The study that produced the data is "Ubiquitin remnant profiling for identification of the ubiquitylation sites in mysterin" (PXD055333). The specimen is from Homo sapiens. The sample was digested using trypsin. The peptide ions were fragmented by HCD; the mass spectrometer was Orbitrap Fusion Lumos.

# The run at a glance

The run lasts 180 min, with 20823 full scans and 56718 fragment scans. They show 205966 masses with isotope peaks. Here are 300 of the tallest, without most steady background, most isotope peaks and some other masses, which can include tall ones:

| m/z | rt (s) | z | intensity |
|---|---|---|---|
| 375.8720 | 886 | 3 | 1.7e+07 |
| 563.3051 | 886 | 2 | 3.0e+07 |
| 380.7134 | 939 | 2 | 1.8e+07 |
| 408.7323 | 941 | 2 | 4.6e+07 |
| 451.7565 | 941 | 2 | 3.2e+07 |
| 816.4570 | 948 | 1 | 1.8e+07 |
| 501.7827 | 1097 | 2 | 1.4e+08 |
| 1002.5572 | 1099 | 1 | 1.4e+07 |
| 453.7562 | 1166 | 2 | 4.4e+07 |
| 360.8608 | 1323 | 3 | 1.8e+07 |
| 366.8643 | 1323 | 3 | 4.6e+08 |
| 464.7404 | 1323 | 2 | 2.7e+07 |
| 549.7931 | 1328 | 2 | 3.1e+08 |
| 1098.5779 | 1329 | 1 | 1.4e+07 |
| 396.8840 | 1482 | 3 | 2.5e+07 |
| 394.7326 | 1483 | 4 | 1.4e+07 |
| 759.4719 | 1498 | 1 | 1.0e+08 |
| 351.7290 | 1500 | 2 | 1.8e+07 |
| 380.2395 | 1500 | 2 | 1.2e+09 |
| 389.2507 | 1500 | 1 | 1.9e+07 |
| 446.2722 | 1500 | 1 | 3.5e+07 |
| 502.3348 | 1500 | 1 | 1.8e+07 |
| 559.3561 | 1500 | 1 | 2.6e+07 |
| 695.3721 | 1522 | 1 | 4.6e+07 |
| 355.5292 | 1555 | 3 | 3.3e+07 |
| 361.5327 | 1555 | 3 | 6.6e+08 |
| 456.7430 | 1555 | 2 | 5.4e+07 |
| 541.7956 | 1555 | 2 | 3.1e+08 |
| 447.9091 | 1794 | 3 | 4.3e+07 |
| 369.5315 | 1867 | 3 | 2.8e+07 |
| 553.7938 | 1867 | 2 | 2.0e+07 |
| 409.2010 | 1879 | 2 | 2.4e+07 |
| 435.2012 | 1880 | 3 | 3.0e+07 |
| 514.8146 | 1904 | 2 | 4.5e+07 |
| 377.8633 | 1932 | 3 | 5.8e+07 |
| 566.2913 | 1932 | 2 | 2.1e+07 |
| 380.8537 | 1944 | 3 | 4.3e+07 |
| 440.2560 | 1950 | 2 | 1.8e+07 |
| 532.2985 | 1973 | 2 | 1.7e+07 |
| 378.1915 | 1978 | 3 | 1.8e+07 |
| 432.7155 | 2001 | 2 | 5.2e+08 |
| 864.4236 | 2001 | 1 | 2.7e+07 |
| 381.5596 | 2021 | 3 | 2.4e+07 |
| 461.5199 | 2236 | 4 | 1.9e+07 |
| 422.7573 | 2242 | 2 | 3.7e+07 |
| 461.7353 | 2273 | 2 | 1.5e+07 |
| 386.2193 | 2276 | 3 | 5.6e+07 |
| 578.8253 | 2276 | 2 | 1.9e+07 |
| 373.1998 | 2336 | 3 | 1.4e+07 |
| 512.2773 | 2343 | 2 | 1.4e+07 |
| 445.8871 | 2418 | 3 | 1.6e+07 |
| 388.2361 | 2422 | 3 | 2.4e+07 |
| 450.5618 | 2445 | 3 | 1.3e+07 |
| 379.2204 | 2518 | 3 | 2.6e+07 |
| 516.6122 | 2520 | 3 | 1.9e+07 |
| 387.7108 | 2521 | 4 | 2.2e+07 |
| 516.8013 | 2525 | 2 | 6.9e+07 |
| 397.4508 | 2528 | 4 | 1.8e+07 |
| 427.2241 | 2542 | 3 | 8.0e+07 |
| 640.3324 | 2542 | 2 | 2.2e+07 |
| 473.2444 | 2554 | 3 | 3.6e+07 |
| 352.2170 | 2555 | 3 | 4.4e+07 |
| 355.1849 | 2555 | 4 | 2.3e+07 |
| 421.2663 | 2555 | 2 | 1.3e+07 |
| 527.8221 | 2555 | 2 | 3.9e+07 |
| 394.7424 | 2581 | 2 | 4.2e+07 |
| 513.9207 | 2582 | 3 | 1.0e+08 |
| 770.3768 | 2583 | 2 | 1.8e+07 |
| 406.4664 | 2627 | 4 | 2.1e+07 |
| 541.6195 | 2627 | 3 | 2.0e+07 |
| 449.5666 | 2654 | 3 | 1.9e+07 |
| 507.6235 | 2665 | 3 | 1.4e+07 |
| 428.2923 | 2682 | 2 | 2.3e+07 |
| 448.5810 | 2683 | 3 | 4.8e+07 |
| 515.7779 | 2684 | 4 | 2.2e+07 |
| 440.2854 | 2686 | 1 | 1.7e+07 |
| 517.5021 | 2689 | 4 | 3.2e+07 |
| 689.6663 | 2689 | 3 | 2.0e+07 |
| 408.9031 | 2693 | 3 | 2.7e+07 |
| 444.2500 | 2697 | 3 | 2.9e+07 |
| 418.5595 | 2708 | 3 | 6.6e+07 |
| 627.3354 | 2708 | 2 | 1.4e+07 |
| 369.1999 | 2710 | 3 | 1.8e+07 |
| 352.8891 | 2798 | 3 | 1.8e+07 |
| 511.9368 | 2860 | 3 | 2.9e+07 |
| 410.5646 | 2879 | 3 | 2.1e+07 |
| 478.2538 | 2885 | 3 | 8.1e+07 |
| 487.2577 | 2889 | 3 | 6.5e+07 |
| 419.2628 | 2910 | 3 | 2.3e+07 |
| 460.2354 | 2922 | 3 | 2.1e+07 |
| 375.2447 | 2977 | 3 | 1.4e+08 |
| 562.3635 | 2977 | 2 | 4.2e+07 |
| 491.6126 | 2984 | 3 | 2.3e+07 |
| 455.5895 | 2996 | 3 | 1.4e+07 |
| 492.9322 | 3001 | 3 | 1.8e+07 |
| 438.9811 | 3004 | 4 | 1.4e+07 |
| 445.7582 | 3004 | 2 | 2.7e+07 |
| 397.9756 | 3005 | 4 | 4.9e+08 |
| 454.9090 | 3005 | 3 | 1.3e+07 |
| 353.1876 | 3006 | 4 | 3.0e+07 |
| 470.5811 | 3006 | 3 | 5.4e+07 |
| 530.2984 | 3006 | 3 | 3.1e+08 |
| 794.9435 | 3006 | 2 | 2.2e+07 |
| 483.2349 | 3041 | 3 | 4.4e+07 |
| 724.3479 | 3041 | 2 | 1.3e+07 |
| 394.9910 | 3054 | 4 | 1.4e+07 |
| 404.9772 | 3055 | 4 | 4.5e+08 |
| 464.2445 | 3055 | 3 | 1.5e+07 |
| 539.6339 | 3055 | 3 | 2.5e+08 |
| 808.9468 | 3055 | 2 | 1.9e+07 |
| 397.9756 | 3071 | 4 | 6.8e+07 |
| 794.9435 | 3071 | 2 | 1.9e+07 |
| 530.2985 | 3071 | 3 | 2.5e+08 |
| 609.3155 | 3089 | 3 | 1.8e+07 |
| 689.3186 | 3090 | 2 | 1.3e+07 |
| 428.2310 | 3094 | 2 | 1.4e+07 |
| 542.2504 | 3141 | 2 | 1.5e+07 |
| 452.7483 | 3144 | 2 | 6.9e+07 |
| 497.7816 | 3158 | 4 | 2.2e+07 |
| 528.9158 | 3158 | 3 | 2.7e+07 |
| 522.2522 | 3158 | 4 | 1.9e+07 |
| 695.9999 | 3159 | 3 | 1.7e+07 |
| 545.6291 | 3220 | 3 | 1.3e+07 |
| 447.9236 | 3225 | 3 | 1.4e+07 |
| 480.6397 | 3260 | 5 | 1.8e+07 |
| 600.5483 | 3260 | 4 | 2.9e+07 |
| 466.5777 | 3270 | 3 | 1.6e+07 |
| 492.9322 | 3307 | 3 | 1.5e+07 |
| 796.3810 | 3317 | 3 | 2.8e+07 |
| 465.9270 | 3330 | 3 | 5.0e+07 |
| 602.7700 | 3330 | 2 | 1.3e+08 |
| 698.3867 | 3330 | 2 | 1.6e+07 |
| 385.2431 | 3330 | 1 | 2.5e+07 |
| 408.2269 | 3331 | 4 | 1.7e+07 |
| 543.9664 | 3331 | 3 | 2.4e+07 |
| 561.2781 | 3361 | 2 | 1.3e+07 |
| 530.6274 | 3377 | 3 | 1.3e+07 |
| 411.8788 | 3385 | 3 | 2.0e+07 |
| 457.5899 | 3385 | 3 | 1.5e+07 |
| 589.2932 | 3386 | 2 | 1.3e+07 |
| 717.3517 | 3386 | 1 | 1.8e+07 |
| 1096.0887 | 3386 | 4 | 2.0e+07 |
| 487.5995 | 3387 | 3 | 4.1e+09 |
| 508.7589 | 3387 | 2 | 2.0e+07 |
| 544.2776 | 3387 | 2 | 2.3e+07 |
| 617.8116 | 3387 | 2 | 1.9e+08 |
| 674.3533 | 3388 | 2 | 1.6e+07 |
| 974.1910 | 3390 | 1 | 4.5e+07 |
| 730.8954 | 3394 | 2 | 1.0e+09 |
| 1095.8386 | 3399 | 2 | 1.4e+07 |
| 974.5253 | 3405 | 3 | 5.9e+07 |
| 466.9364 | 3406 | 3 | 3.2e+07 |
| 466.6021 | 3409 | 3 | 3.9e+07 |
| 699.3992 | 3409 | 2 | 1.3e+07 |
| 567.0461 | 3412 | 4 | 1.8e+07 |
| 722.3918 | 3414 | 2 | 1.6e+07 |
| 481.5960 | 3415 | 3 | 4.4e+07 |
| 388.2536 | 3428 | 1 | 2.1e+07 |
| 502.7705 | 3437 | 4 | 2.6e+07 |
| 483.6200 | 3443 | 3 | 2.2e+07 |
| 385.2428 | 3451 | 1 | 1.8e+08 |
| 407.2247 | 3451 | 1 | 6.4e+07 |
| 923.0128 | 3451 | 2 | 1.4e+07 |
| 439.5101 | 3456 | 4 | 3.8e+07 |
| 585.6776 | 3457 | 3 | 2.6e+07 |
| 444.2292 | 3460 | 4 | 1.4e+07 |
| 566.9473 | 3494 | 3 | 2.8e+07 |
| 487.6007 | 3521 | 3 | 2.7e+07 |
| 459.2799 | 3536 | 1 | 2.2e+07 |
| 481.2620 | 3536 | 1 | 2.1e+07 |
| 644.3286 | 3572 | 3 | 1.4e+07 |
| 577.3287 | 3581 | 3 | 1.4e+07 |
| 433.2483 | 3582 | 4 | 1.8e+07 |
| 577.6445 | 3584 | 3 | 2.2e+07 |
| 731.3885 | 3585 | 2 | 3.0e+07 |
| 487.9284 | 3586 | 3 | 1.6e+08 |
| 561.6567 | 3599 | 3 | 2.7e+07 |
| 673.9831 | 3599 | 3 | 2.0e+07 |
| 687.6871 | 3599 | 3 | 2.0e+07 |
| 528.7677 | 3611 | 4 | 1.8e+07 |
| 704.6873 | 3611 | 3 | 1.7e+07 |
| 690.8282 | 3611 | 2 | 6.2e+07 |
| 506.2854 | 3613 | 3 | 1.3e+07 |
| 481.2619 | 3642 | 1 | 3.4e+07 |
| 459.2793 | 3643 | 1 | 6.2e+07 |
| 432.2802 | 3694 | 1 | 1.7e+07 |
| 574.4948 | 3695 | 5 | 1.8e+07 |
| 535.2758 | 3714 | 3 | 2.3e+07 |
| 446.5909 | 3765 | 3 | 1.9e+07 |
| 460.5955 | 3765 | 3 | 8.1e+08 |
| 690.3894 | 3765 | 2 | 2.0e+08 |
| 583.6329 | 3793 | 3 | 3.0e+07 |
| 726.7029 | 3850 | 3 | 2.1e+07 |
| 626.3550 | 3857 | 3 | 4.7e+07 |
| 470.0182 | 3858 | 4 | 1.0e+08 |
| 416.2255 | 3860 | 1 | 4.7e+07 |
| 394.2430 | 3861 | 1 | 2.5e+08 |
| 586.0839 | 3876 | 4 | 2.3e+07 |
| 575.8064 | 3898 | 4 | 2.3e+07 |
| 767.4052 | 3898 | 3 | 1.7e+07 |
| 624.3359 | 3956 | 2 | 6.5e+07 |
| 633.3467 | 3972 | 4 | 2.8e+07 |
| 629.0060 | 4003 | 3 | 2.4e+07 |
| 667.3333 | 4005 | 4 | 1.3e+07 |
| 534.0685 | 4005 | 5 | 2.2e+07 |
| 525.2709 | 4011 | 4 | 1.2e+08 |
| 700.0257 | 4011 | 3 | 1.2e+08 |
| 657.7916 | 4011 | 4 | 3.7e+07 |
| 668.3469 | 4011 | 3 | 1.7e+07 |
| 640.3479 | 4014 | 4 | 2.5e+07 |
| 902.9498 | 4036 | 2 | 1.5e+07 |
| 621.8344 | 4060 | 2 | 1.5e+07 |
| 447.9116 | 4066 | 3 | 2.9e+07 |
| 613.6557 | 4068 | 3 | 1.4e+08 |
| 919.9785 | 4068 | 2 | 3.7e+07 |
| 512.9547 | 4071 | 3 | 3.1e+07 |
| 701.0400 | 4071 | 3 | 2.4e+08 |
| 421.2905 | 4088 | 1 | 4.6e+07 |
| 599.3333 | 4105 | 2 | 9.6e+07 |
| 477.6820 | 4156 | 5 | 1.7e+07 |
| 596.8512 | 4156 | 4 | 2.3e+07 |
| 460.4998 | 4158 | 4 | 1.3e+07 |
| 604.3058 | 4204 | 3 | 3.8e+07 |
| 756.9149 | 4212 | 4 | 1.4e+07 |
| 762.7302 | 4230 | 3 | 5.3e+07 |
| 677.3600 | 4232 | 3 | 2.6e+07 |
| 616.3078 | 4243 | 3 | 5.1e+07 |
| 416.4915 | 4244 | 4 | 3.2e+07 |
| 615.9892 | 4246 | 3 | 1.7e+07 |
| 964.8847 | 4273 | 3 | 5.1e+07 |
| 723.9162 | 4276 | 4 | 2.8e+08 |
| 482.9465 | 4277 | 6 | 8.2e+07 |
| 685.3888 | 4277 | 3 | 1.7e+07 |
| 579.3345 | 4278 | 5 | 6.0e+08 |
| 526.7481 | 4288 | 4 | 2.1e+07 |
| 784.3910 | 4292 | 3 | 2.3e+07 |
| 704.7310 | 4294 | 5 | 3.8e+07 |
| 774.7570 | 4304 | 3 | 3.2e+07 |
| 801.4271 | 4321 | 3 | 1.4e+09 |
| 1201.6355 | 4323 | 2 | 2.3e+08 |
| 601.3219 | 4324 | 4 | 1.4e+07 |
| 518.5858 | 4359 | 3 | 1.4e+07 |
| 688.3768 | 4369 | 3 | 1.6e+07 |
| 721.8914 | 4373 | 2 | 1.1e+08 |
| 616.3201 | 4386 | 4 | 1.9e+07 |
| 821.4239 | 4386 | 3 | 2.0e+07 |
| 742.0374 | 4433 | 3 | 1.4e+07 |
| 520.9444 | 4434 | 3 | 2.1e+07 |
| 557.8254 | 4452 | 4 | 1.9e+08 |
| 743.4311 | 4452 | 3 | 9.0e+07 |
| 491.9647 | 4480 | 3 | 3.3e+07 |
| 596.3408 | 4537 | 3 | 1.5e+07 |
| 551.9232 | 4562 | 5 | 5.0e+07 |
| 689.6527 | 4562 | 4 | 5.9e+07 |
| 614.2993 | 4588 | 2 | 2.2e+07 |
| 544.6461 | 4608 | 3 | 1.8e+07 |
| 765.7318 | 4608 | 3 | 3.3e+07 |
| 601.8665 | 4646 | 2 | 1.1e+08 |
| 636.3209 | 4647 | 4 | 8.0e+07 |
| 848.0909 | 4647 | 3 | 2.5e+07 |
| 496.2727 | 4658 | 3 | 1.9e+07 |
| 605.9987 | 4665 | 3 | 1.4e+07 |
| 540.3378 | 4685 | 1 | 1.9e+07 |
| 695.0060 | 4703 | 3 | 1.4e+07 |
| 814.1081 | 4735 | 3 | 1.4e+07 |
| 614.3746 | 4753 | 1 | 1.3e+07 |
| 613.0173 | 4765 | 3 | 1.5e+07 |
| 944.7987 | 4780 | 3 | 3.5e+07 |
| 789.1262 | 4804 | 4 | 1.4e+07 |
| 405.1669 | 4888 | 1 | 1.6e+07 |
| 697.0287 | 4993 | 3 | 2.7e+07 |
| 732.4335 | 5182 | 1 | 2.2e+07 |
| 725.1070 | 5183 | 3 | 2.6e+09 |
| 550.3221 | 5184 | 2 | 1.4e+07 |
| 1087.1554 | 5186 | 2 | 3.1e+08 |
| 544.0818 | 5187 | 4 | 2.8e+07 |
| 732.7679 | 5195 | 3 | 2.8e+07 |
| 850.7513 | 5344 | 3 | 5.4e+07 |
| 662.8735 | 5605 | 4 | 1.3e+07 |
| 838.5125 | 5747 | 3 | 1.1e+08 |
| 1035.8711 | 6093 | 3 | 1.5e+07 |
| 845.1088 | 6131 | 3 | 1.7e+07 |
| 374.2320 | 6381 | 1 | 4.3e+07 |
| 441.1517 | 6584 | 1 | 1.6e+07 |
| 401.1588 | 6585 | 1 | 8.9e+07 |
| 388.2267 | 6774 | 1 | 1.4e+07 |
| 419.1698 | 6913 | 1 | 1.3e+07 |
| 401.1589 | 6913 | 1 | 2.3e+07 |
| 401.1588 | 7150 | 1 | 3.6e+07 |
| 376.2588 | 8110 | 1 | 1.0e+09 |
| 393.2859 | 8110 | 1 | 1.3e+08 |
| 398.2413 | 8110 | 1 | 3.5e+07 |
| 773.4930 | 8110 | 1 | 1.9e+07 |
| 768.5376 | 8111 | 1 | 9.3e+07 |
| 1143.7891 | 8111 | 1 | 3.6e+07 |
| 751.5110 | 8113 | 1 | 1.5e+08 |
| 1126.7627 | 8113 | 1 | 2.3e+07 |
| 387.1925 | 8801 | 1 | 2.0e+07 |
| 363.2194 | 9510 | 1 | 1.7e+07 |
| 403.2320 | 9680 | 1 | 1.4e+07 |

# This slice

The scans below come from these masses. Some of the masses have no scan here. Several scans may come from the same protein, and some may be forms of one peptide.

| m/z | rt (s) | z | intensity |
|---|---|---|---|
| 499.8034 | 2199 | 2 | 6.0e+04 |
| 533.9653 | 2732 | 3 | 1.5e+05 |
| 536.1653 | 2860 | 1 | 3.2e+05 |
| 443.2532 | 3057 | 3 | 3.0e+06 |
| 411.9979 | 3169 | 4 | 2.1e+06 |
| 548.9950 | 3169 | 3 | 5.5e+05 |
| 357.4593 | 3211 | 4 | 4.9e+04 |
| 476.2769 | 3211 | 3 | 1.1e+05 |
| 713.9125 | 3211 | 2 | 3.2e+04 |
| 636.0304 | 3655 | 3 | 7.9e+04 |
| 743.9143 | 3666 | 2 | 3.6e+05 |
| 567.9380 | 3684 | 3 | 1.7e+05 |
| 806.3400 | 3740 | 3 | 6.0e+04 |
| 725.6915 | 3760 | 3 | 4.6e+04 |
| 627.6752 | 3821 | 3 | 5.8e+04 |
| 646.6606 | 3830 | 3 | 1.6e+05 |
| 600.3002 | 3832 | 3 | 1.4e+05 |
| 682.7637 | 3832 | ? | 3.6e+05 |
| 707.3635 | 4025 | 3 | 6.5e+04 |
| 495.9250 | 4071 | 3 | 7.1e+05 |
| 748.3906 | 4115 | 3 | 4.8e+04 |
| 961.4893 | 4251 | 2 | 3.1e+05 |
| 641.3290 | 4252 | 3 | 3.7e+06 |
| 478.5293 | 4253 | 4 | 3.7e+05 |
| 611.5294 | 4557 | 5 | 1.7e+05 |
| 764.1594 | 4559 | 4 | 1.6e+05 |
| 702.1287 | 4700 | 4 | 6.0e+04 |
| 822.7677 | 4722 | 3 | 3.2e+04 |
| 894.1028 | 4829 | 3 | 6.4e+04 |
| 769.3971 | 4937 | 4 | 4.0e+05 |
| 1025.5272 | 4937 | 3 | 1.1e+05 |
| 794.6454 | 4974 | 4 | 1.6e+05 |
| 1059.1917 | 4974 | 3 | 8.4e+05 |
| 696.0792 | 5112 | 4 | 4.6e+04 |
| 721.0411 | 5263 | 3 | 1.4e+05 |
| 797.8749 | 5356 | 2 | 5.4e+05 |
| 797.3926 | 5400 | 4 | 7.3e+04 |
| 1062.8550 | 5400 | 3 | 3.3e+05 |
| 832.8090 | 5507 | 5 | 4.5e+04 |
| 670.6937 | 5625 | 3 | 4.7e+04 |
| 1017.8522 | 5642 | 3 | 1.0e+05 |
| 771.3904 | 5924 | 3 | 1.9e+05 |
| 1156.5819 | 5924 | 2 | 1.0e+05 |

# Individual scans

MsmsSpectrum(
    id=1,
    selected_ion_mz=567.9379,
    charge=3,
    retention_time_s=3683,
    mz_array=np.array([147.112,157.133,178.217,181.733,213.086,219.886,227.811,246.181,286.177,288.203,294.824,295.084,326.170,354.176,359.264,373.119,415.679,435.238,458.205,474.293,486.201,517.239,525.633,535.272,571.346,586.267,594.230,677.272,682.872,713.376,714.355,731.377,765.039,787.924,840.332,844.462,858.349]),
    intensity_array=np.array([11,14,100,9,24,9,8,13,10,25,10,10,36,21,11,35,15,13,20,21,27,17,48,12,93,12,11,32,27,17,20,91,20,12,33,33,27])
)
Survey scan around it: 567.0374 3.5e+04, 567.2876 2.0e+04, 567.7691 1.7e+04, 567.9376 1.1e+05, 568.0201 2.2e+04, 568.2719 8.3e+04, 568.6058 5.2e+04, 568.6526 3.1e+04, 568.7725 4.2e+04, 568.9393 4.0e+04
Peak annotations: 147.11 -> y1 +K, 246.18 -> y2 +V, 359.26 -> y3 +I, 474.29 -> y4 +D, 571.35 -> y5 +P, 286.18 -> y5(2+), 731.38 -> y6 +C(cam), 844.46 -> y7 +I, 858.35 -> b5, 713.38 -> y6-H2O, 714.36 -> y6-NH3, 354.18 -> b2-H2O, 517.24 -> b3-H2O, 677.27 -> b4-H2O, 840.33 -> b5-H2O, 213.09 -> internal PD, 326.17 -> internal PDI, 373.12 -> internal C(cam)PD, 486.20 -> internal IC(cam)PD
Shortlist:
1. EK(gg)YC(cam)YIC(cam)PDIVK, 0.99

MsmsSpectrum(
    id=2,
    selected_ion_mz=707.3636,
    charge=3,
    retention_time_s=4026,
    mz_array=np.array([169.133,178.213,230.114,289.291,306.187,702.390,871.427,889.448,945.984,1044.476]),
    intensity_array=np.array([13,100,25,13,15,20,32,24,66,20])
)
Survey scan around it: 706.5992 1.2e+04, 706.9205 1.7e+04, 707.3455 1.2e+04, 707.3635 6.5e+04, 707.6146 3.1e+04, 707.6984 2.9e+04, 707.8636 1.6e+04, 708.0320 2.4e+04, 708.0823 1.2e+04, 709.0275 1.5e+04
Peak annotations: 871.43 -> y7, 889.45 -> y14(2+), 945.98 -> y15(2+) +L, 230.11 -> b2 +TQ
Shortlist:
1. TQLIAHDK(gg)EVYDIAFSR, 0.60
2. another sequence or form, 0.40

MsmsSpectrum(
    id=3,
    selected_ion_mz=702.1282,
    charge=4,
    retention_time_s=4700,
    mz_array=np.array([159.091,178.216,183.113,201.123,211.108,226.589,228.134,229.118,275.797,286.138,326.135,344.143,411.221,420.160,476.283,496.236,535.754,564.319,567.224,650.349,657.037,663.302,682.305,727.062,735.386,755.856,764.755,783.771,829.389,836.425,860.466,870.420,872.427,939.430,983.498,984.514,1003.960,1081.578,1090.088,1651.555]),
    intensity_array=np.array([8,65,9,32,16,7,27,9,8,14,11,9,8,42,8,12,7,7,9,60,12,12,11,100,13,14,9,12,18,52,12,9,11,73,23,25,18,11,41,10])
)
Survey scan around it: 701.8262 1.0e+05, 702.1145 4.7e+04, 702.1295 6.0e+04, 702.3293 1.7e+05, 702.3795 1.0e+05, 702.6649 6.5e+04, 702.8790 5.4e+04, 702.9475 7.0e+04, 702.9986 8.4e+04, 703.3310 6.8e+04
Peak annotations: 735.39 -> y5, 872.43 -> y6 +H, 1090.09 -> y18(2+), 727.06 -> y18(3+), 764.76 -> y19(3+) +I, 783.77 -> y20(3+) +G, 229.12 -> b2 +EV, 344.14 -> b3 +D, 1081.58 -> y18-NH3(2+), 211.11 -> b2-H2O, 326.14 -> b3-H2O, 496.24 -> b5-H2O, 201.12 -> a2, 286.14 -> internal DIG
Shortlist:
1. EVDIGIPDATGRLEILQIHTK(gg)NMK, 0.80
2. EVDIGIPDATGRLEILQIHTKNMK(gg), 0.05

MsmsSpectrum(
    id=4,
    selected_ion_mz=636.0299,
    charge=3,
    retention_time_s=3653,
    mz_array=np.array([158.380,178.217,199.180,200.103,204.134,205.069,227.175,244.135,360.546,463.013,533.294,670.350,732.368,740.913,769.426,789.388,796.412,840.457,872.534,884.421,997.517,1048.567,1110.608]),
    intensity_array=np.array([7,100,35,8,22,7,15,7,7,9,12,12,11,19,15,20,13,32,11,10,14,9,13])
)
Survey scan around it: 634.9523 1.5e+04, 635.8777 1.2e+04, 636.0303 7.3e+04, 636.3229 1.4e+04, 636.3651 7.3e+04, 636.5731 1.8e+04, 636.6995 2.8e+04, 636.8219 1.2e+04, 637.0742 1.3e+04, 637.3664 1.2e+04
Peak annotations: 204.13 -> y2 +GK, 533.29 -> y5 +TLD, 670.35 -> y6 +H, 769.43 -> y7 +V, 997.52 -> y9 +EV, 1110.61 -> y10 +L, 740.91 -> y12(2+) +K(gg)Q, 840.46 -> y14(2+) +AQ, 227.18 -> b2 +LI, 796.41 -> y13-NH3(2+), 199.18 -> a2, 200.10 -> internal AQ
Shortlist:
1. LIAQK(gg)QLEVVHTLDGK, 0.99

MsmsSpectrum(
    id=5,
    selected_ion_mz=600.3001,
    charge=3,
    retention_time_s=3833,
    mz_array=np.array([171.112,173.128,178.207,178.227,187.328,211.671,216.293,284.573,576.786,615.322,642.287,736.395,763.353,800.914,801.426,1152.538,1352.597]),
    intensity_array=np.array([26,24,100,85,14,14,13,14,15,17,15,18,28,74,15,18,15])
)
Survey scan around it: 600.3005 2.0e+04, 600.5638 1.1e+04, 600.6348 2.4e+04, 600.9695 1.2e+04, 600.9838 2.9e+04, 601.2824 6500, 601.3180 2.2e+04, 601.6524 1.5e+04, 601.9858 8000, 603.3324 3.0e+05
Peak annotations: 763.35 -> y7, 1152.54 -> y9 +FK(gg), 576.79 -> y9(2+), 171.11 -> b2 +GI
Shortlist:
1. GIAYIEFK(gg)TEADAEK, 0.55
2. another sequence or form, 0.45

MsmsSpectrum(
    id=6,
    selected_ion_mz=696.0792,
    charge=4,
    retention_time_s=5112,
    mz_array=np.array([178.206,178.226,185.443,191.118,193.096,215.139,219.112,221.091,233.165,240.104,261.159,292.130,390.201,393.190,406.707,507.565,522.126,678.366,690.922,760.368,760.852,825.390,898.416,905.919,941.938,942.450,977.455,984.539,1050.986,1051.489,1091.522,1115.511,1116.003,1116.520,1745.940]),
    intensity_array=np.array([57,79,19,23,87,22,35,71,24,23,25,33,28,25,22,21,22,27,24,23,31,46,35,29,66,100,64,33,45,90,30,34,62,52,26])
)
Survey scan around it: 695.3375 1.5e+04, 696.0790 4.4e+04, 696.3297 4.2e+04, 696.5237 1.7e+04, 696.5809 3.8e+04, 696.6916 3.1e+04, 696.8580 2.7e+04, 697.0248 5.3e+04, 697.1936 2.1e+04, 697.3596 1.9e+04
Peak annotations: 1091.52 -> y9, 760.37 -> y12(2+) +DAK(gg), 898.42 -> y14(2+) +FE, 941.94 -> y15(2+) +S, 977.46 -> y16(2+) +A, 1050.99 -> y17(2+) +F, 1115.51 -> y18(2+) +E, 221.09 -> b2 +GY, 292.13 -> b3 +A, 193.10 -> a2, 390.20 -> internal FIE, 1051.49 -> y17(2+) M+1, 1116.00 -> y18(2+) M+1
Shortlist:
1. GYAFIEFASFEDAK(gg)EALNSC(cam)NKR, 0.80
2. GYAFIEFASFEDAKEALNSC(cam)NK(gg)R, 0.05

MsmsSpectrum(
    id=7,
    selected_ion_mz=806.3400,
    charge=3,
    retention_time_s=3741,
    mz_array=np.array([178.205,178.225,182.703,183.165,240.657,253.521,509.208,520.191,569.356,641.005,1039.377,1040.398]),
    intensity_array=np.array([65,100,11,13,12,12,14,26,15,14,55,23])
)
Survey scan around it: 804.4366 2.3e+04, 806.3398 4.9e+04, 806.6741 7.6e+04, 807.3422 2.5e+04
Peak annotations: 509.21 -> y4, 1039.38 -> y9, 520.19 -> y9(2+)
Shortlist:
1. SK(gg)FSLPC(cam)TEDVPTC(cam)GDSC(cam)DK, 0.60
2. another sequence or form, 0.40

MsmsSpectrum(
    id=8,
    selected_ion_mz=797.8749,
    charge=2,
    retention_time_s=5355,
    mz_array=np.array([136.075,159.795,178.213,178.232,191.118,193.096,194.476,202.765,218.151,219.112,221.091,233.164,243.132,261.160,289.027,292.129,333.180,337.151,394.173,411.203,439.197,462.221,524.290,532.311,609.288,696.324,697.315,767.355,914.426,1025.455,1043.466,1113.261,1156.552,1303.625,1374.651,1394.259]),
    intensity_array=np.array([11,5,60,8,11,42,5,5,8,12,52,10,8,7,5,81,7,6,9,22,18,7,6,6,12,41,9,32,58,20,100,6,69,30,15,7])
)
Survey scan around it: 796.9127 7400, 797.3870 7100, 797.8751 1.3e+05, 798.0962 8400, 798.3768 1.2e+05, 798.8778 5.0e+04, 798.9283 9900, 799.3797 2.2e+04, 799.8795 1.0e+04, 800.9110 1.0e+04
Peak annotations: 218.15 -> y2 +AK, 333.18 -> y3 +D, 462.22 -> y4 +E, 609.29 -> y5 +F, 696.32 -> y6 +S, 767.36 -> y7 +A, 914.43 -> y8 +F, 1043.47 -> y9 +E, 1156.55 -> y10 +I, 1303.63 -> y11 +F, 1374.65 -> y12 +A, 221.09 -> b2 +GY, 292.13 -> b3 +A, 439.20 -> b4 +F, 1025.46 -> y9-H2O, 193.10 -> a2, 411.20 -> a4, 191.12 -> internal AF-CO, 219.11 -> internal AF, 233.16 -> internal FI-CO, 243.13 -> internal IE, 261.16 -> internal FI, 136.08 -> imm. Y
Shortlist:
1. GYAFIEFASFEDAK, 0.99

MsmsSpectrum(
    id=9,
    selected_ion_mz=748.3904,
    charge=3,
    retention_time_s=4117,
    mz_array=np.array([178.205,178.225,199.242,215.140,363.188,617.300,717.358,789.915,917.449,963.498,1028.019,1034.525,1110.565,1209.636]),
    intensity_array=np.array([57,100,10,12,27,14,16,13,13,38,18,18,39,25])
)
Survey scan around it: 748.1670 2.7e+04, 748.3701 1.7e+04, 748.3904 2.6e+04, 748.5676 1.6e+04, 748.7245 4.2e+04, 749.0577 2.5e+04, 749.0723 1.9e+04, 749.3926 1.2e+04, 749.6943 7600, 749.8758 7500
Peak annotations: 363.19 -> y3 +SEK, 963.50 -> y9, 1110.57 -> y10 +F, 1209.64 -> y11 +V, 1034.53 -> b9, 917.45 -> b8-H2O
Shortlist:
1. AFSK(gg)QASTVVFSDTVVVSEK, 0.60
2. another sequence or form, 0.40

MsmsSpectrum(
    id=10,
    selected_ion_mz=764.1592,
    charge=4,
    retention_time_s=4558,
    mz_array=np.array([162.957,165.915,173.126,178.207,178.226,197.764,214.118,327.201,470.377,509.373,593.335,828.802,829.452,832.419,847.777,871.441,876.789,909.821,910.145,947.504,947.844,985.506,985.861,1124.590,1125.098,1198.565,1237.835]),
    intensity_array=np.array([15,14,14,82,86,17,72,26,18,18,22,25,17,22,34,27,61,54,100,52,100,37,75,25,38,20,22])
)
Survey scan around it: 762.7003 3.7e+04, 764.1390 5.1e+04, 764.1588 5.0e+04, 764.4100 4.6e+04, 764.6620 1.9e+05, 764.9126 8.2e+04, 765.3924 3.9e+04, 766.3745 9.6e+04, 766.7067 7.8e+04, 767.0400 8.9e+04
Peak annotations: 593.34 -> y5, 871.44 -> y7 +YD, 832.42 -> y14(2+), 1124.59 -> y18(2+), 847.78 -> y21(3+) +GHV, 876.79 -> y22(3+) +S, 909.82 -> y23(3+) +V, 947.50 -> y24(3+) +L, 985.51 -> y25(3+) +N, 214.12 -> b2 +VN, 327.20 -> b3 +L, 947.84 -> y24(3+) M+1, 1125.10 -> y18(2+) M+1
Shortlist:
1. VNLVSGHVK(gg)TQLIAHDKEVYDIAFSR, 0.85
2. another sequence or form, 0.15

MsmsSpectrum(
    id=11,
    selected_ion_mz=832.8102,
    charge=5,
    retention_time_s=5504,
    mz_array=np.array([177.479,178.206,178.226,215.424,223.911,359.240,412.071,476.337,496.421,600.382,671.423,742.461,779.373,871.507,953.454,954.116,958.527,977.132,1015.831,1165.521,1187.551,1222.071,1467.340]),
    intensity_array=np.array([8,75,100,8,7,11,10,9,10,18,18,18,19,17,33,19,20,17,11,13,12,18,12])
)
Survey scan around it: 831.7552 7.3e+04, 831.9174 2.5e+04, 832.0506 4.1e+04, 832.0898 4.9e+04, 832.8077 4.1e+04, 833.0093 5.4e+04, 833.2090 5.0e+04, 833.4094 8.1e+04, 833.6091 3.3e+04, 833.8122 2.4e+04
Peak annotations: 359.24 -> y3 +AIR, 600.38 -> y5 +LQ, 671.42 -> y6 +A, 742.46 -> y7 +A, 871.51 -> y8 +E, 958.53 -> y9 +S, 953.45 -> b26(3+), 977.13 -> b27(3+) +A, 1187.55 -> b33(3+)
Shortlist:
1. NMK(gg)LADDVDLEQVANETHGHVGADLAALC(cam)SEAALQAIR, 0.60
2. another sequence or form, 0.40

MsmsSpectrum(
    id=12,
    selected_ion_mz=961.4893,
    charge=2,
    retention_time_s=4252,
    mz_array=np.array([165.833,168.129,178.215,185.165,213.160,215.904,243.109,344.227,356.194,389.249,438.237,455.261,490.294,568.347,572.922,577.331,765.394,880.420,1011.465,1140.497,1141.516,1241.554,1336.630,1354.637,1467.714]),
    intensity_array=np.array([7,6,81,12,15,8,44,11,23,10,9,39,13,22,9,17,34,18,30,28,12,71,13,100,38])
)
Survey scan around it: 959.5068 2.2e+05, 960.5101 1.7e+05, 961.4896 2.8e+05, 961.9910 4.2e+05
Peak annotations: 389.25 -> y2 +K(gg)K, 490.29 -> y3 +T, 577.33 -> y4 +S, 765.39 -> y6 +GM, 880.42 -> y7 +D, 1011.47 -> y8 +M, 1140.50 -> y9 +E, 1241.55 -> y10 +T, 1354.64 -> y11 +L, 1467.71 -> y12 +I, 213.16 -> b2 +VI, 455.26 -> b4 +NQ, 568.35 -> b5 +I, 1336.63 -> y11-H2O, 438.24 -> b4-NH3, 185.17 -> a2, 243.11 -> internal NQ, 356.19 -> internal INQ
Shortlist:
1. VINQILTEMDGMSTK(gg)K, 0.99

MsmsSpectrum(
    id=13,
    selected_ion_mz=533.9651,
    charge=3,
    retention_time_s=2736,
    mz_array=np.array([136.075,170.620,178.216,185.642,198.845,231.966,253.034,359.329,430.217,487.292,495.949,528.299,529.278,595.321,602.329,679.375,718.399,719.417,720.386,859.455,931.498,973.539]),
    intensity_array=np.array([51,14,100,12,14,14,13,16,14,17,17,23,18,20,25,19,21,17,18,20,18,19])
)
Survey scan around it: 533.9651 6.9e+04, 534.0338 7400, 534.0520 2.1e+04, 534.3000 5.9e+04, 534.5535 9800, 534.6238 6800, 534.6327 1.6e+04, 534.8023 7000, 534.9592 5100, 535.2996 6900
Peak annotations: 487.29 -> y4, 602.33 -> y5 +D, 973.54 -> y9, 679.38 -> y13(2+), 528.30 -> p-NH3(3+)
Shortlist:
1. K(gg)AALEGVSKDLQAR, 0.60
2. KAALEGVSK(gg)DLQAR, 0.25

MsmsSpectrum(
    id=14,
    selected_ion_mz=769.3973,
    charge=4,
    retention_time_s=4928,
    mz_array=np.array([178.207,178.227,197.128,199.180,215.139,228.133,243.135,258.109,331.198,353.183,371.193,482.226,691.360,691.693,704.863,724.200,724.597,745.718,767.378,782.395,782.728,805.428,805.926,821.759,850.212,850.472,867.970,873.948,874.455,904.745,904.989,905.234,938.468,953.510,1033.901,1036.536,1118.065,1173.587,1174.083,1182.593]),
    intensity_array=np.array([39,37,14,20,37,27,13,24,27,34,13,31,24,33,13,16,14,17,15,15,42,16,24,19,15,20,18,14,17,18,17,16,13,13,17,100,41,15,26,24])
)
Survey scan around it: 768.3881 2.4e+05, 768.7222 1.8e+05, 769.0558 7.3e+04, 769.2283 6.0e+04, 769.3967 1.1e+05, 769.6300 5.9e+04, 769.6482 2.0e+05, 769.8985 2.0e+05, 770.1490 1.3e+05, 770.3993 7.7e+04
Peak annotations: 331.20 -> y3 +PSK, 767.38 -> y7, 805.43 -> y13(2+), 873.95 -> y14(2+) +H, 938.47 -> y15(2+) +E, 1036.54 -> y17(2+) +PV, 691.36 -> y17(3+), 1118.07 -> y18(2+) +Y, 745.72 -> y18(3+), 243.14 -> b2 +EL, 371.19 -> b3 +Q, 1173.59 -> y19-NH3(2+), 353.18 -> b3-H2O, 482.23 -> b4-H2O, 1182.59 -> b10-NH3, 215.14 -> a2, 197.13 -> internal PV, 228.13 -> internal VQ, 258.11 -> internal QE, 691.69 -> y17(3+) M+1, 805.93 -> y13(2+) M+1, 874.46 -> y14(2+) M+1, 1174.08 -> y19-NH3(2+) M+1
Shortlist:
1. ELQELVQYPVEHPDK(gg)FLKFGMTPSK, 0.50
2. ELQELVQYPVEHPDKFLK(gg)FGMTPSK, 0.40

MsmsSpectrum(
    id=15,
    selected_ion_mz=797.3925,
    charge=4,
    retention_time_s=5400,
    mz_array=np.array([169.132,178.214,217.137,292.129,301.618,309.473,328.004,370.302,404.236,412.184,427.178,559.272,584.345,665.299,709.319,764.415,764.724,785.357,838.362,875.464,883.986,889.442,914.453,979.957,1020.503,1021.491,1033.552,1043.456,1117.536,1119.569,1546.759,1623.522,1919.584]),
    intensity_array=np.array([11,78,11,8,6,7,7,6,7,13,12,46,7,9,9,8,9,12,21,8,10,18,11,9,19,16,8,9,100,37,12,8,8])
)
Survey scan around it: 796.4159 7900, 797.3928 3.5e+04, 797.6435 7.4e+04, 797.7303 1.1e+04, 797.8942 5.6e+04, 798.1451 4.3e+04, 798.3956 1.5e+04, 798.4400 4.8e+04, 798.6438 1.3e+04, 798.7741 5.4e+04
Peak annotations: 889.44 -> y7, 1117.54 -> y9 +PM, 559.27 -> y9(2+), 665.30 -> b5, 914.45 -> b15(2+), 217.14 -> a2, 292.13 -> internal YQ, 412.18 -> internal EPAN, 584.35 -> internal ELK(gg)V
Shortlist:
1. LMYQELK(gg)VPAEEPANELPMNEIEAWK, 0.90

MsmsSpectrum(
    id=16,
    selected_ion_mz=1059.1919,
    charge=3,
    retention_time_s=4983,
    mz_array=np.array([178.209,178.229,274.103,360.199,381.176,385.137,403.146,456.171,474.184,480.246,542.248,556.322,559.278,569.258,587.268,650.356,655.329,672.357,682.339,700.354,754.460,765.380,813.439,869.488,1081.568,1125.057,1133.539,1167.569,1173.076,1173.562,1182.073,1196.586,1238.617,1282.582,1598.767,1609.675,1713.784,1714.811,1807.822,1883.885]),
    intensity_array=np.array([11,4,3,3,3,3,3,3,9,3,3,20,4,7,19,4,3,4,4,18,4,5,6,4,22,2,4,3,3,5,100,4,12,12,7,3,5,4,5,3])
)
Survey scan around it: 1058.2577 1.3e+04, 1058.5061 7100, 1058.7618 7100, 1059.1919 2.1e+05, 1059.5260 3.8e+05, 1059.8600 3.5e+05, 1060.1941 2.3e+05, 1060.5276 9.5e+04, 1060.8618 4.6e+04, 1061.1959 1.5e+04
Peak annotations: 360.20 -> y3 +GQR, 556.32 -> y5 +PV, 754.46 -> y7 +VV, 869.49 -> y8 +D, 1081.57 -> y10 +PD, 1196.59 -> y11 +D, 1598.77 -> y13 +C(cam)K(gg), 1713.78 -> y14 +D, 1883.89 -> y16 +AV, 1133.54 -> y20(2+), 1182.07 -> y21(2+) +P, 1238.62 -> y22(2+) +I, 274.10 -> b3 +SGE, 403.15 -> b4 +E, 474.18 -> b5 +A, 587.27 -> b6 +L, 700.35 -> b7 +I, 813.44 -> b8 +I, 1173.08 -> y21-H2O(2+), 1173.56 -> y21-NH3(2+), 385.14 -> b4-H2O, 456.17 -> b5-H2O, 569.26 -> b6-H2O, 682.34 -> b7-H2O, 672.36 -> a7, 381.18 -> internal PPDA, 480.25 -> internal PPDAV
Shortlist:
1. SGEEALIIPPDAVAVDC(cam)K(gg)DPDDVVPVGQR, 0.99

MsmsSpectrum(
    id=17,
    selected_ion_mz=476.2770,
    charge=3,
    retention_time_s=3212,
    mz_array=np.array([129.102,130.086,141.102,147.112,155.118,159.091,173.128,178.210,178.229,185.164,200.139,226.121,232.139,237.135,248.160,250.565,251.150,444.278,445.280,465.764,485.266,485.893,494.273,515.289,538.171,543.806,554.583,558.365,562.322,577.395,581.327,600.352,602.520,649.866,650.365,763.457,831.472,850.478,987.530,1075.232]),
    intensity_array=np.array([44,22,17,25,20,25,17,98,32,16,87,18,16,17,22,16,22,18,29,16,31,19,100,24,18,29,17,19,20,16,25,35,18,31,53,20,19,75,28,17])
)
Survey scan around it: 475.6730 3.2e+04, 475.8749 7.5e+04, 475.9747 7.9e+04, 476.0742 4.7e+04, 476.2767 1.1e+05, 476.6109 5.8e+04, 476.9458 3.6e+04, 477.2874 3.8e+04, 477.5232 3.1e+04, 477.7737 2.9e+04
Peak annotations: 147.11 -> y1 +K, 650.37 -> y4 +NK(gg)F, 763.46 -> y5 +L, 850.48 -> y6 +S, 987.53 -> y7 +H, 494.27 -> y7(2+), 543.81 -> y8(2+) +V, 600.35 -> y9(2+) +L, 129.10 -> y1-H2O, 130.09 -> y1-NH3, 485.27 -> y7-H2O(2+), 200.14 -> a2, 237.14 -> internal VH
Shortlist:
1. NILVHSLNK(gg)FK, 0.99

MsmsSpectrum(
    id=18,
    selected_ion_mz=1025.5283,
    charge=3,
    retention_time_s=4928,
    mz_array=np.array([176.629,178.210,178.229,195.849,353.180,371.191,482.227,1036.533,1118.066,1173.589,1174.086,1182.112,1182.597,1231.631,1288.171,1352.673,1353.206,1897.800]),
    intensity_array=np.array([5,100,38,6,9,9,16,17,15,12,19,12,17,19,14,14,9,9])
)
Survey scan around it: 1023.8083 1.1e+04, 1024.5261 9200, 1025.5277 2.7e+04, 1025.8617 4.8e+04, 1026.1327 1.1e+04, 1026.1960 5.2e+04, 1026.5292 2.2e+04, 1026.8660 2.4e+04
Peak annotations: 1036.53 -> y17(2+), 1118.07 -> y18(2+) +Y, 1231.63 -> y20(2+) +VQ, 1288.17 -> y21(2+) +L, 371.19 -> b3 +ELQ, 1173.59 -> y19-NH3(2+), 353.18 -> b3-H2O, 482.23 -> b4-H2O, 1182.60 -> b10-NH3, 1174.09 -> y19-NH3(2+) M+1
Shortlist:
1. ELQELVQYPVEHPDK(gg)FLKFGMTPSK, 0.50
2. ELQELVQYPVEHPDKFLK(gg)FGMTPSK, 0.30
3. ELQELVQYPVEHPDKFLKFGMTPSK(gg), 0.10

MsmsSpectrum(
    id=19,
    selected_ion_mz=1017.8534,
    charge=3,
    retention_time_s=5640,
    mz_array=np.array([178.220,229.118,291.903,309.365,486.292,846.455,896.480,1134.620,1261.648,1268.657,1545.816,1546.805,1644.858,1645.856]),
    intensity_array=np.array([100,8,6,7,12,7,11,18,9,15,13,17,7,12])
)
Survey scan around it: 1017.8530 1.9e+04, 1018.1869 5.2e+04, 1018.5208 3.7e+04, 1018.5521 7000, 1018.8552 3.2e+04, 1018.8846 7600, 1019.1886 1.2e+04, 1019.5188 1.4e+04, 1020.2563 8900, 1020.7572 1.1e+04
Peak annotations: 486.29 -> y4, 1261.65 -> y10, 1545.82 -> y13 +GNL, 1644.86 -> y14 +V, 896.48 -> y15(2+) +F, 1268.66 -> y22(2+), 229.12 -> b2 +VE, 1645.86 -> y14 M+1
Shortlist:
1. VEGTEPTTAFNLFVGNLNFNK(gg)SAPELK, 0.90

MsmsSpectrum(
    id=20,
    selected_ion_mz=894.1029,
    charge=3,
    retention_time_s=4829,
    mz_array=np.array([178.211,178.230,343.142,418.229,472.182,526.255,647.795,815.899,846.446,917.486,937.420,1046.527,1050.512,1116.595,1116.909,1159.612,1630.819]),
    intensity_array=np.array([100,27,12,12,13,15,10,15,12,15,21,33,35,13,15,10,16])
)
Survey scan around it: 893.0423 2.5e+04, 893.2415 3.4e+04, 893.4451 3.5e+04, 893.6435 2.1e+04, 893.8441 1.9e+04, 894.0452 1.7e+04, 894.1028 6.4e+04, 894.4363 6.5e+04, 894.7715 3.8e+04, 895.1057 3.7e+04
Peak annotations: 418.23 -> y4, 846.45 -> y6 +WK(gg), 917.49 -> y7 +A, 1046.53 -> y8 +E, 1159.61 -> y9 +I, 815.90 -> y13(2+), 526.26 -> b5, 937.42 -> b9, 1050.51 -> b10 +L, 343.14 -> internal PMN
Shortlist:
1. VPAEEPANELPMNEIEAWK(gg)AAEK, 0.90

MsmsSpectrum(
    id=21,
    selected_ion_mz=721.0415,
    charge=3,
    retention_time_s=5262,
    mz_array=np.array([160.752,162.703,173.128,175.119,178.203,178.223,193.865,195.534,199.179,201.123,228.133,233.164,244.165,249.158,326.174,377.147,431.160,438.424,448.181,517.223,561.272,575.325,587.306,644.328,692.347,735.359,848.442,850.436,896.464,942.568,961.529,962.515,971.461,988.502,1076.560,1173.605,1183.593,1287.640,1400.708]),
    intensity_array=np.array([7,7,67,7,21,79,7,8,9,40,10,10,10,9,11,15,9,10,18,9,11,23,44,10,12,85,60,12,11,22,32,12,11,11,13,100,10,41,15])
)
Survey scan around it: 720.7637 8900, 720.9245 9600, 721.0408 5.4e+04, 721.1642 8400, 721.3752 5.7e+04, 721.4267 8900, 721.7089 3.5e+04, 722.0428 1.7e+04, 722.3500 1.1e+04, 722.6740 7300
Peak annotations: 175.12 -> y1 +R, 575.33 -> y4 +SAK(gg), 735.36 -> y5 +C(cam), 848.44 -> y6 +L, 961.53 -> y7 +I, 1076.56 -> y8 +D, 1173.61 -> y9 +P, 587.31 -> y9(2+), 1287.64 -> y10 +N, 644.33 -> y10(2+), 201.12 -> b2 +SL, 988.50 -> b9, 692.35 -> y11-NH3(2+), 173.13 -> a2, 228.13 -> internal LN, 377.15 -> internal DNF, 448.18 -> internal DNFA
Shortlist:
1. SLIDNFALNPDILC(cam)SAK(gg)R, 0.99

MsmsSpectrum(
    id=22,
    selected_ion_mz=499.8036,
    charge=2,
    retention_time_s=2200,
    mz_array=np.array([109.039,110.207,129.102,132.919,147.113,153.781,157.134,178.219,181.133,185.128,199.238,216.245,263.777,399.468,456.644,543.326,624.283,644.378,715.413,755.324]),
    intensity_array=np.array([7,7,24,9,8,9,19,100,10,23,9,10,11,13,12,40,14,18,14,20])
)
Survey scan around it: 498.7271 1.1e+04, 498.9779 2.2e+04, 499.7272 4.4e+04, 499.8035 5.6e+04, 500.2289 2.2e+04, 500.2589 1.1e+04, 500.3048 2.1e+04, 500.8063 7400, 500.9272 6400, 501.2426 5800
Peak annotations: 147.11 -> y1 +K, 543.33 -> y4 +PGK(gg), 644.38 -> y5 +T, 715.41 -> y6 +A, 185.13 -> b2 +AL, 129.10 -> y1-H2O, 157.13 -> a2
Shortlist:
1. ALVATPGK(gg)K, 0.99

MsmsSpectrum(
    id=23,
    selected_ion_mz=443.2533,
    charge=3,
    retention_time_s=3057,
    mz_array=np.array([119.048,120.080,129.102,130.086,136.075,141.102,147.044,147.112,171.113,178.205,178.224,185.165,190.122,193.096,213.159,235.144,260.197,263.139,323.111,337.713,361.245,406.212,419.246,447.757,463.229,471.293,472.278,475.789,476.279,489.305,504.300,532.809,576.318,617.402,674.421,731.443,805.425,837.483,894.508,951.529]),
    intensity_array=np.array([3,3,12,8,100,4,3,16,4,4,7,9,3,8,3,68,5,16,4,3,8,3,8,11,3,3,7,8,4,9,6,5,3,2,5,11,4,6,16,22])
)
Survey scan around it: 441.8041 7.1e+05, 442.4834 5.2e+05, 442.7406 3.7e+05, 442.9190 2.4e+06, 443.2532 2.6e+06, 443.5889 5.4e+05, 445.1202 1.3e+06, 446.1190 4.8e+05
Peak annotations: no assignments
Shortlist: unknown

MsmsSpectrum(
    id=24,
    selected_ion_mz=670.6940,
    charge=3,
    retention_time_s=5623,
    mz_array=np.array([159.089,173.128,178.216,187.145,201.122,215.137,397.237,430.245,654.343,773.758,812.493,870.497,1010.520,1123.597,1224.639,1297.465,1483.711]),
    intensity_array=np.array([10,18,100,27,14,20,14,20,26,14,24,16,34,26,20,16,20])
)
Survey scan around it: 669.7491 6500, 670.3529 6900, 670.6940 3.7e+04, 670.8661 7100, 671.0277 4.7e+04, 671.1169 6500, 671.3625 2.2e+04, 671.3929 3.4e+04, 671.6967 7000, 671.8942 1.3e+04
Peak annotations: 654.34 -> y5, 1010.52 -> y7 +NK(gg), 1123.60 -> y8 +L, 1224.64 -> y9 +T, 215.14 -> b2 +LT, 397.24 -> b4-H2O, 187.15 -> a2
Shortlist:
1. LTSLLEETLNK(gg)FNFAR, 0.90

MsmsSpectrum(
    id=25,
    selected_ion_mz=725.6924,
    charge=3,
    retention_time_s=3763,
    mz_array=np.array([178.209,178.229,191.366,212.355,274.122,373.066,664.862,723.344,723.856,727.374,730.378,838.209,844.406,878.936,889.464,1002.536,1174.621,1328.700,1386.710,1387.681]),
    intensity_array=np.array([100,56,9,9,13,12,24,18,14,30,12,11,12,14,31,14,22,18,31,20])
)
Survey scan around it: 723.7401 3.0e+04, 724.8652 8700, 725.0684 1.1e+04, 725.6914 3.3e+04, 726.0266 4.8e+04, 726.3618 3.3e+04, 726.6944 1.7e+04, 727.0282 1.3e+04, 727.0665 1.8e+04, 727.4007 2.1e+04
Peak annotations: 889.46 -> y6, 1002.54 -> y7 +I, 1174.62 -> y9 +TA, 1386.71 -> y11 +PD, 274.12 -> b2 +LC(cam)
Shortlist:
1. LC(cam)ASGAGATPDTAIEEIK(gg)EK, 0.85
2. another sequence or form, 0.15

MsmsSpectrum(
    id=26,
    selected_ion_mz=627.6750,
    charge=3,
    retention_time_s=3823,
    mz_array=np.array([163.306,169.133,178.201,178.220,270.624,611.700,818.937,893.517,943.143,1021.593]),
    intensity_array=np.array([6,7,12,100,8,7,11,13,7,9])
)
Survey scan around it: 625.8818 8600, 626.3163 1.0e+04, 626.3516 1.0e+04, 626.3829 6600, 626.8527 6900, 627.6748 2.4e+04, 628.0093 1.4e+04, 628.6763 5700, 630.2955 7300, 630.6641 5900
Peak annotations: 893.52 -> y8, 1021.59 -> y10 +GA, 818.94 -> y14(2+)
Shortlist:
1. LMMEK(gg)LGAPQTHLGLK, 0.60
2. another sequence or form, 0.40

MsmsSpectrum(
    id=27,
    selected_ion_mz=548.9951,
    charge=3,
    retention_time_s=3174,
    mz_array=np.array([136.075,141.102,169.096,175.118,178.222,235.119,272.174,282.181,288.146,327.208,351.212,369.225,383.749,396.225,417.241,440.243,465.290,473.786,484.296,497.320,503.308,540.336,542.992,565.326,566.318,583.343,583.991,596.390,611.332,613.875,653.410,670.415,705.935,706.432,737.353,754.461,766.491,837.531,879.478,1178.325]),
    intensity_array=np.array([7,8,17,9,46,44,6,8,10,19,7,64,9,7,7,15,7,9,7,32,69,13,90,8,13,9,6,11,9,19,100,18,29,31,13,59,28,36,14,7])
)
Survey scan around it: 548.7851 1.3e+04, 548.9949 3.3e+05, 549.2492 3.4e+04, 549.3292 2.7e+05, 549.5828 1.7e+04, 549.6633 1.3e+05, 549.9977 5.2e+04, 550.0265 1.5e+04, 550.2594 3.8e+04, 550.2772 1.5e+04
Peak annotations: 175.12 -> y1 +R, 272.17 -> y2 +P, 369.23 -> y3 +P, 497.32 -> y4 +K, 596.39 -> y5 +V, 653.41 -> y6 +G, 327.21 -> y6(2+), 766.49 -> y7 +I, 383.75 -> y7(2+), 837.53 -> y8 +A, 540.34 -> y9(2+) +K(gg), 613.88 -> y10(2+) +F, 670.42 -> y11(2+) +L, 705.94 -> y12(2+) +A, 754.46 -> y13(2+) +P, 503.31 -> y13(3+), 235.12 -> b2 +HP, 566.32 -> b5 +ALF, 879.48 -> b7 +K(gg)A, 440.24 -> b7(2+), 351.21 -> y3-H2O, 288.15 -> b3-H2O, 542.99 -> p-H2O(3+), 141.10 -> internal PA-CO, 169.10 -> internal PA, 282.18 -> internal PAL, 706.43 -> y12(2+) M+1
Shortlist:
1. HPALFK(gg)AIGVKPPR, 0.99

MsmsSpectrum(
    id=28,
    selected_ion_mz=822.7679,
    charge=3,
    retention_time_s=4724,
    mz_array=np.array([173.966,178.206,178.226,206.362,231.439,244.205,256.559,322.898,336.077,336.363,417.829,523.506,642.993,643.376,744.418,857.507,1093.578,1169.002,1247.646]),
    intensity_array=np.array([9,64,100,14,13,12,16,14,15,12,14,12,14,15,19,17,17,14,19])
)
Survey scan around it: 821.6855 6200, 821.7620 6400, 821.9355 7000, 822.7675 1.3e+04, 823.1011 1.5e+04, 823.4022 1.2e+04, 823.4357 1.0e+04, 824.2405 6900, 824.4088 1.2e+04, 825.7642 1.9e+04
Peak annotations: 643.38 -> y6, 744.42 -> y7 +T, 857.51 -> y8 +I
Shortlist:
1. (pyro)-QLEVVHTLDGK(gg)EYITPAQISK, 0.60
2. another sequence or form, 0.40

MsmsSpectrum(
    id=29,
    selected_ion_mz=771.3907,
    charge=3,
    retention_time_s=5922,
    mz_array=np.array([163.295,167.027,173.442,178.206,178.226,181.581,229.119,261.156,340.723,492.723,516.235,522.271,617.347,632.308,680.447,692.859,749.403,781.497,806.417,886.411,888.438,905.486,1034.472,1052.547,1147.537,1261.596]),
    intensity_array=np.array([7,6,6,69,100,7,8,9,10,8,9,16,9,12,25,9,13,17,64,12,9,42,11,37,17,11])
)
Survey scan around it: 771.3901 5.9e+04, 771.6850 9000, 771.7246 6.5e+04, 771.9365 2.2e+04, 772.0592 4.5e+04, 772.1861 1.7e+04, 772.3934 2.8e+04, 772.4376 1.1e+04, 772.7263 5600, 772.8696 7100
Relative to scan 19, this peptide measures about 739.39 Da lighter. The peaks in common include scan 19's b2. Moved by the same mass: that scan's y10 to 522.27 (y4 here), y13 to 806.42 (y7 here), y14 to 905.49 (y8 here).
Peak annotations: 261.16 -> y2 +NK, 522.27 -> y4 +NF, 749.40 -> y6 +NL, 806.42 -> y7 +G, 905.49 -> y8 +V, 1052.55 -> y9 +F, 229.12 -> b2 +VE, 516.24 -> b5 +GTE, 886.41 -> b9, 1147.54 -> b11 +FN, 632.31 -> internal PTTAFN
Shortlist:
1. VEGTEPTTAFNLFVGNLNFNK, 0.99

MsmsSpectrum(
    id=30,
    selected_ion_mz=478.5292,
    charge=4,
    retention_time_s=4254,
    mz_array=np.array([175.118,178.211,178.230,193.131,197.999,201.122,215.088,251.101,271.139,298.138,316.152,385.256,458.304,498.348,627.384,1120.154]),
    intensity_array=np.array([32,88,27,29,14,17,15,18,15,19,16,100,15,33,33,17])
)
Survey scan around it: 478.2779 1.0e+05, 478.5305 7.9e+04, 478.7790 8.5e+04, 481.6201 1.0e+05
Peak annotations: 175.12 -> y1 +R, 385.26 -> y3 +PL, 193.13 -> y3(2+), 498.35 -> y4 +L, 627.38 -> y5 +E
Shortlist:
1. K(gg)QLAQIKEMVELPLR as its M+1 isotope, 0.45
2. KQLAQIK(gg)EMVELPLR as its M+1 isotope, 0.45
3. another sequence or form, 0.10

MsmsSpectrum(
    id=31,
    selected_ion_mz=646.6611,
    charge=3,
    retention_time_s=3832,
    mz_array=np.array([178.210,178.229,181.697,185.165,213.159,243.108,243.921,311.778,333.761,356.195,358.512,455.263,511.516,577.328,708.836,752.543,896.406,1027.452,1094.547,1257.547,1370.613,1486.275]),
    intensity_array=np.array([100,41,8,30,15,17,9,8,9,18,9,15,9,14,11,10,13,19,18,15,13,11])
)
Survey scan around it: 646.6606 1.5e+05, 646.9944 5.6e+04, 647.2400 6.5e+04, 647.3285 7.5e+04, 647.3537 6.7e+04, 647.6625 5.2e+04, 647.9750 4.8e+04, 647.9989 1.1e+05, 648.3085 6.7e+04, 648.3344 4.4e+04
Compared with scan 12, the neutral mass is about 16.00 Da heavier. Recurring here: scan 12's b2, b4 and y4. Moved by the same mass: scan 12's y7 to 896.41, y8 to 1027.45, y10 to 1257.55, y11 to 1370.61.
Peak annotations: 577.33 -> y4, 896.41 -> y7 +DGM(ox), 1027.45 -> y8 +M, 1257.55 -> y10 +TE, 1370.61 -> y11 +L, 213.16 -> b2 +VI, 455.26 -> b4 +NQ, 185.17 -> a2, 356.20 -> internal INQ
Shortlist:
1. VINQILTEMDGM(ox)STK(gg)K, 0.85
2. another sequence or form, 0.15

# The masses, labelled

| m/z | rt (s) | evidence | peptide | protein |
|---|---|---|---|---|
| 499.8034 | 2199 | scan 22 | ALVATPGK(gg)K | NCL |
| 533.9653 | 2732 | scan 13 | K(gg)AALEGVSKDLQAR (site uncertain) | TRIM32 |
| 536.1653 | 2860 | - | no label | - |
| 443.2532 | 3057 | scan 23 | no label | - |
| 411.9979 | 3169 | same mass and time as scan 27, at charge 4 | HPALFK(gg)AIGVKPPR | VCP |
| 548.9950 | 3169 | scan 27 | HPALFK(gg)AIGVKPPR | VCP |
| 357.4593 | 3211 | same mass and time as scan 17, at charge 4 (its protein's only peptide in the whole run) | NILVHSLNK(gg)FK | SBNO1 (rests on one peptide) |
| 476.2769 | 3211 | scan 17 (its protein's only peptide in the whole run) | NILVHSLNK(gg)FK | SBNO1 (rests on one peptide) |
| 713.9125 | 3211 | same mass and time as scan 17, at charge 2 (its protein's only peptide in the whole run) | NILVHSLNK(gg)FK | SBNO1 (rests on one peptide) |
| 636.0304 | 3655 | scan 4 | LIAQK(gg)QLEVVHTLDGK | UFL1 |
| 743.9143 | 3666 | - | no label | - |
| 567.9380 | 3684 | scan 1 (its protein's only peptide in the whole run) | EK(gg)YC(cam)YIC(cam)PDIVK | ACTR3B (or a close relative) (rests on one peptide) |
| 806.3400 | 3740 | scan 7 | SK(gg)FSLPC(cam)TEDVPTC(cam)GDSC(cam)DK (uncertain) | NFXL1, if the peptide is right |
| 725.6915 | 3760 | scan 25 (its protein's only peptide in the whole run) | LC(cam)ASGAGATPDTAIEEIK(gg)EK | NUBP1 (rests on one peptide) |
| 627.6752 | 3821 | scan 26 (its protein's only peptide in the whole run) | LMMEK(gg)LGAPQTHLGLK (uncertain) | EFHD2 (or a close relative), if the peptide is right (rests on one peptide) |
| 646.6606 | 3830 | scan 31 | VINQILTEMDGM(ox)STK(gg)K | VCP |
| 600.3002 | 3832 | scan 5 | GIAYIEFK(gg)TEADAEK (uncertain) | NCL, if the peptide is right |
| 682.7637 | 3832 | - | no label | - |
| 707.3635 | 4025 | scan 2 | TQLIAHDK(gg)EVYDIAFSR (uncertain) | DCAF7, if the peptide is right |
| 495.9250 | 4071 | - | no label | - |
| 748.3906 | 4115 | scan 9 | AFSK(gg)QASTVVFSDTVVVSEK (uncertain) | UFL1, if the peptide is right |
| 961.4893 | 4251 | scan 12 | VINQILTEMDGMSTK(gg)K | VCP |
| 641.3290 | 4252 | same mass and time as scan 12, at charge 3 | VINQILTEMDGMSTK(gg)K | VCP |
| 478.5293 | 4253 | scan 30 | K(gg)QLAQIKEMVELPLR as its M+1 isotope (site uncertain) | VCP |
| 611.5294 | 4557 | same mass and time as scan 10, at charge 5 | VNLVSGHVK(gg)TQLIAHDKEVYDIAFSR | DCAF7 |
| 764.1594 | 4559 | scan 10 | VNLVSGHVK(gg)TQLIAHDKEVYDIAFSR | DCAF7 |
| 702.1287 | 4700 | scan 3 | EVDIGIPDATGRLEILQIHTK(gg)NMK (site uncertain) | VCP |
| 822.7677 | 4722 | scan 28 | (pyro)-QLEVVHTLDGK(gg)EYITPAQISK (uncertain) | UFL1, if the peptide is right |
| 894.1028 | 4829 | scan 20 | VPAEEPANELPMNEIEAWK(gg)AAEK | PLD3 |
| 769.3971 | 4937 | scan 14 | ELQELVQYPVEHPDK(gg)FLKFGMTPSK (site uncertain) | VCP |
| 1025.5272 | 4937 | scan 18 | ELQELVQYPVEHPDK(gg)FLKFGMTPSK (site uncertain) | VCP |
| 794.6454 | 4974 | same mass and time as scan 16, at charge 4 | SGEEALIIPPDAVAVDC(cam)K(gg)DPDDVVPVGQR | ITM2B |
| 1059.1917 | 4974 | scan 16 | SGEEALIIPPDAVAVDC(cam)K(gg)DPDDVVPVGQR | ITM2B |
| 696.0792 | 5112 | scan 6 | GYAFIEFASFEDAK(gg)EALNSC(cam)NKR (site uncertain) | NCL |
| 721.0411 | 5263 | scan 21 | SLIDNFALNPDILC(cam)SAK(gg)R | RIF1 |
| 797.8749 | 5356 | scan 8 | GYAFIEFASFEDAK | NCL |
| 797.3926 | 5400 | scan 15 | LMYQELK(gg)VPAEEPANELPMNEIEAWK | PLD3 |
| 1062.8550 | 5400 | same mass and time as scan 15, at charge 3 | LMYQELK(gg)VPAEEPANELPMNEIEAWK | PLD3 |
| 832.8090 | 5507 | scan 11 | NMK(gg)LADDVDLEQVANETHGHVGADLAALC(cam)SEAALQAIR (uncertain) | VCP, if the peptide is right |
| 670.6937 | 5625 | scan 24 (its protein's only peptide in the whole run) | LTSLLEETLNK(gg)FNFAR | NRBP1 (rests on one peptide) |
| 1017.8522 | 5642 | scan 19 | VEGTEPTTAFNLFVGNLNFNK(gg)SAPELK | NCL |
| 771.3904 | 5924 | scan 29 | VEGTEPTTAFNLFVGNLNFNK | NCL |
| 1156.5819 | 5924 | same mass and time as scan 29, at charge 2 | VEGTEPTTAFNLFVGNLNFNK | NCL |

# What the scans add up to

- Scans 3, 12, 14, 18, 27, 30 and 31: 5 peptides of Transitional endoplasmic reticulum ATPase (VCP, P55072). These scans cover residues 211-239, 366-389, 488-512 and 600-615 of its 806 residues. Scan 11 may belong here too.
- Scans 6, 8, 19, 22 and 29: 5 peptides of Nucleolin (NCL, P19338). These scans cover residues 117-125, 298-324 and 524-546 of its 710 residues. Scan 5 may belong here too.
- Scans 15 and 20: 2 peptides of 5'-3' exonuclease PLD3 (PLD3, Q8IV08). These scans cover residues 5-34 of its 490 residues.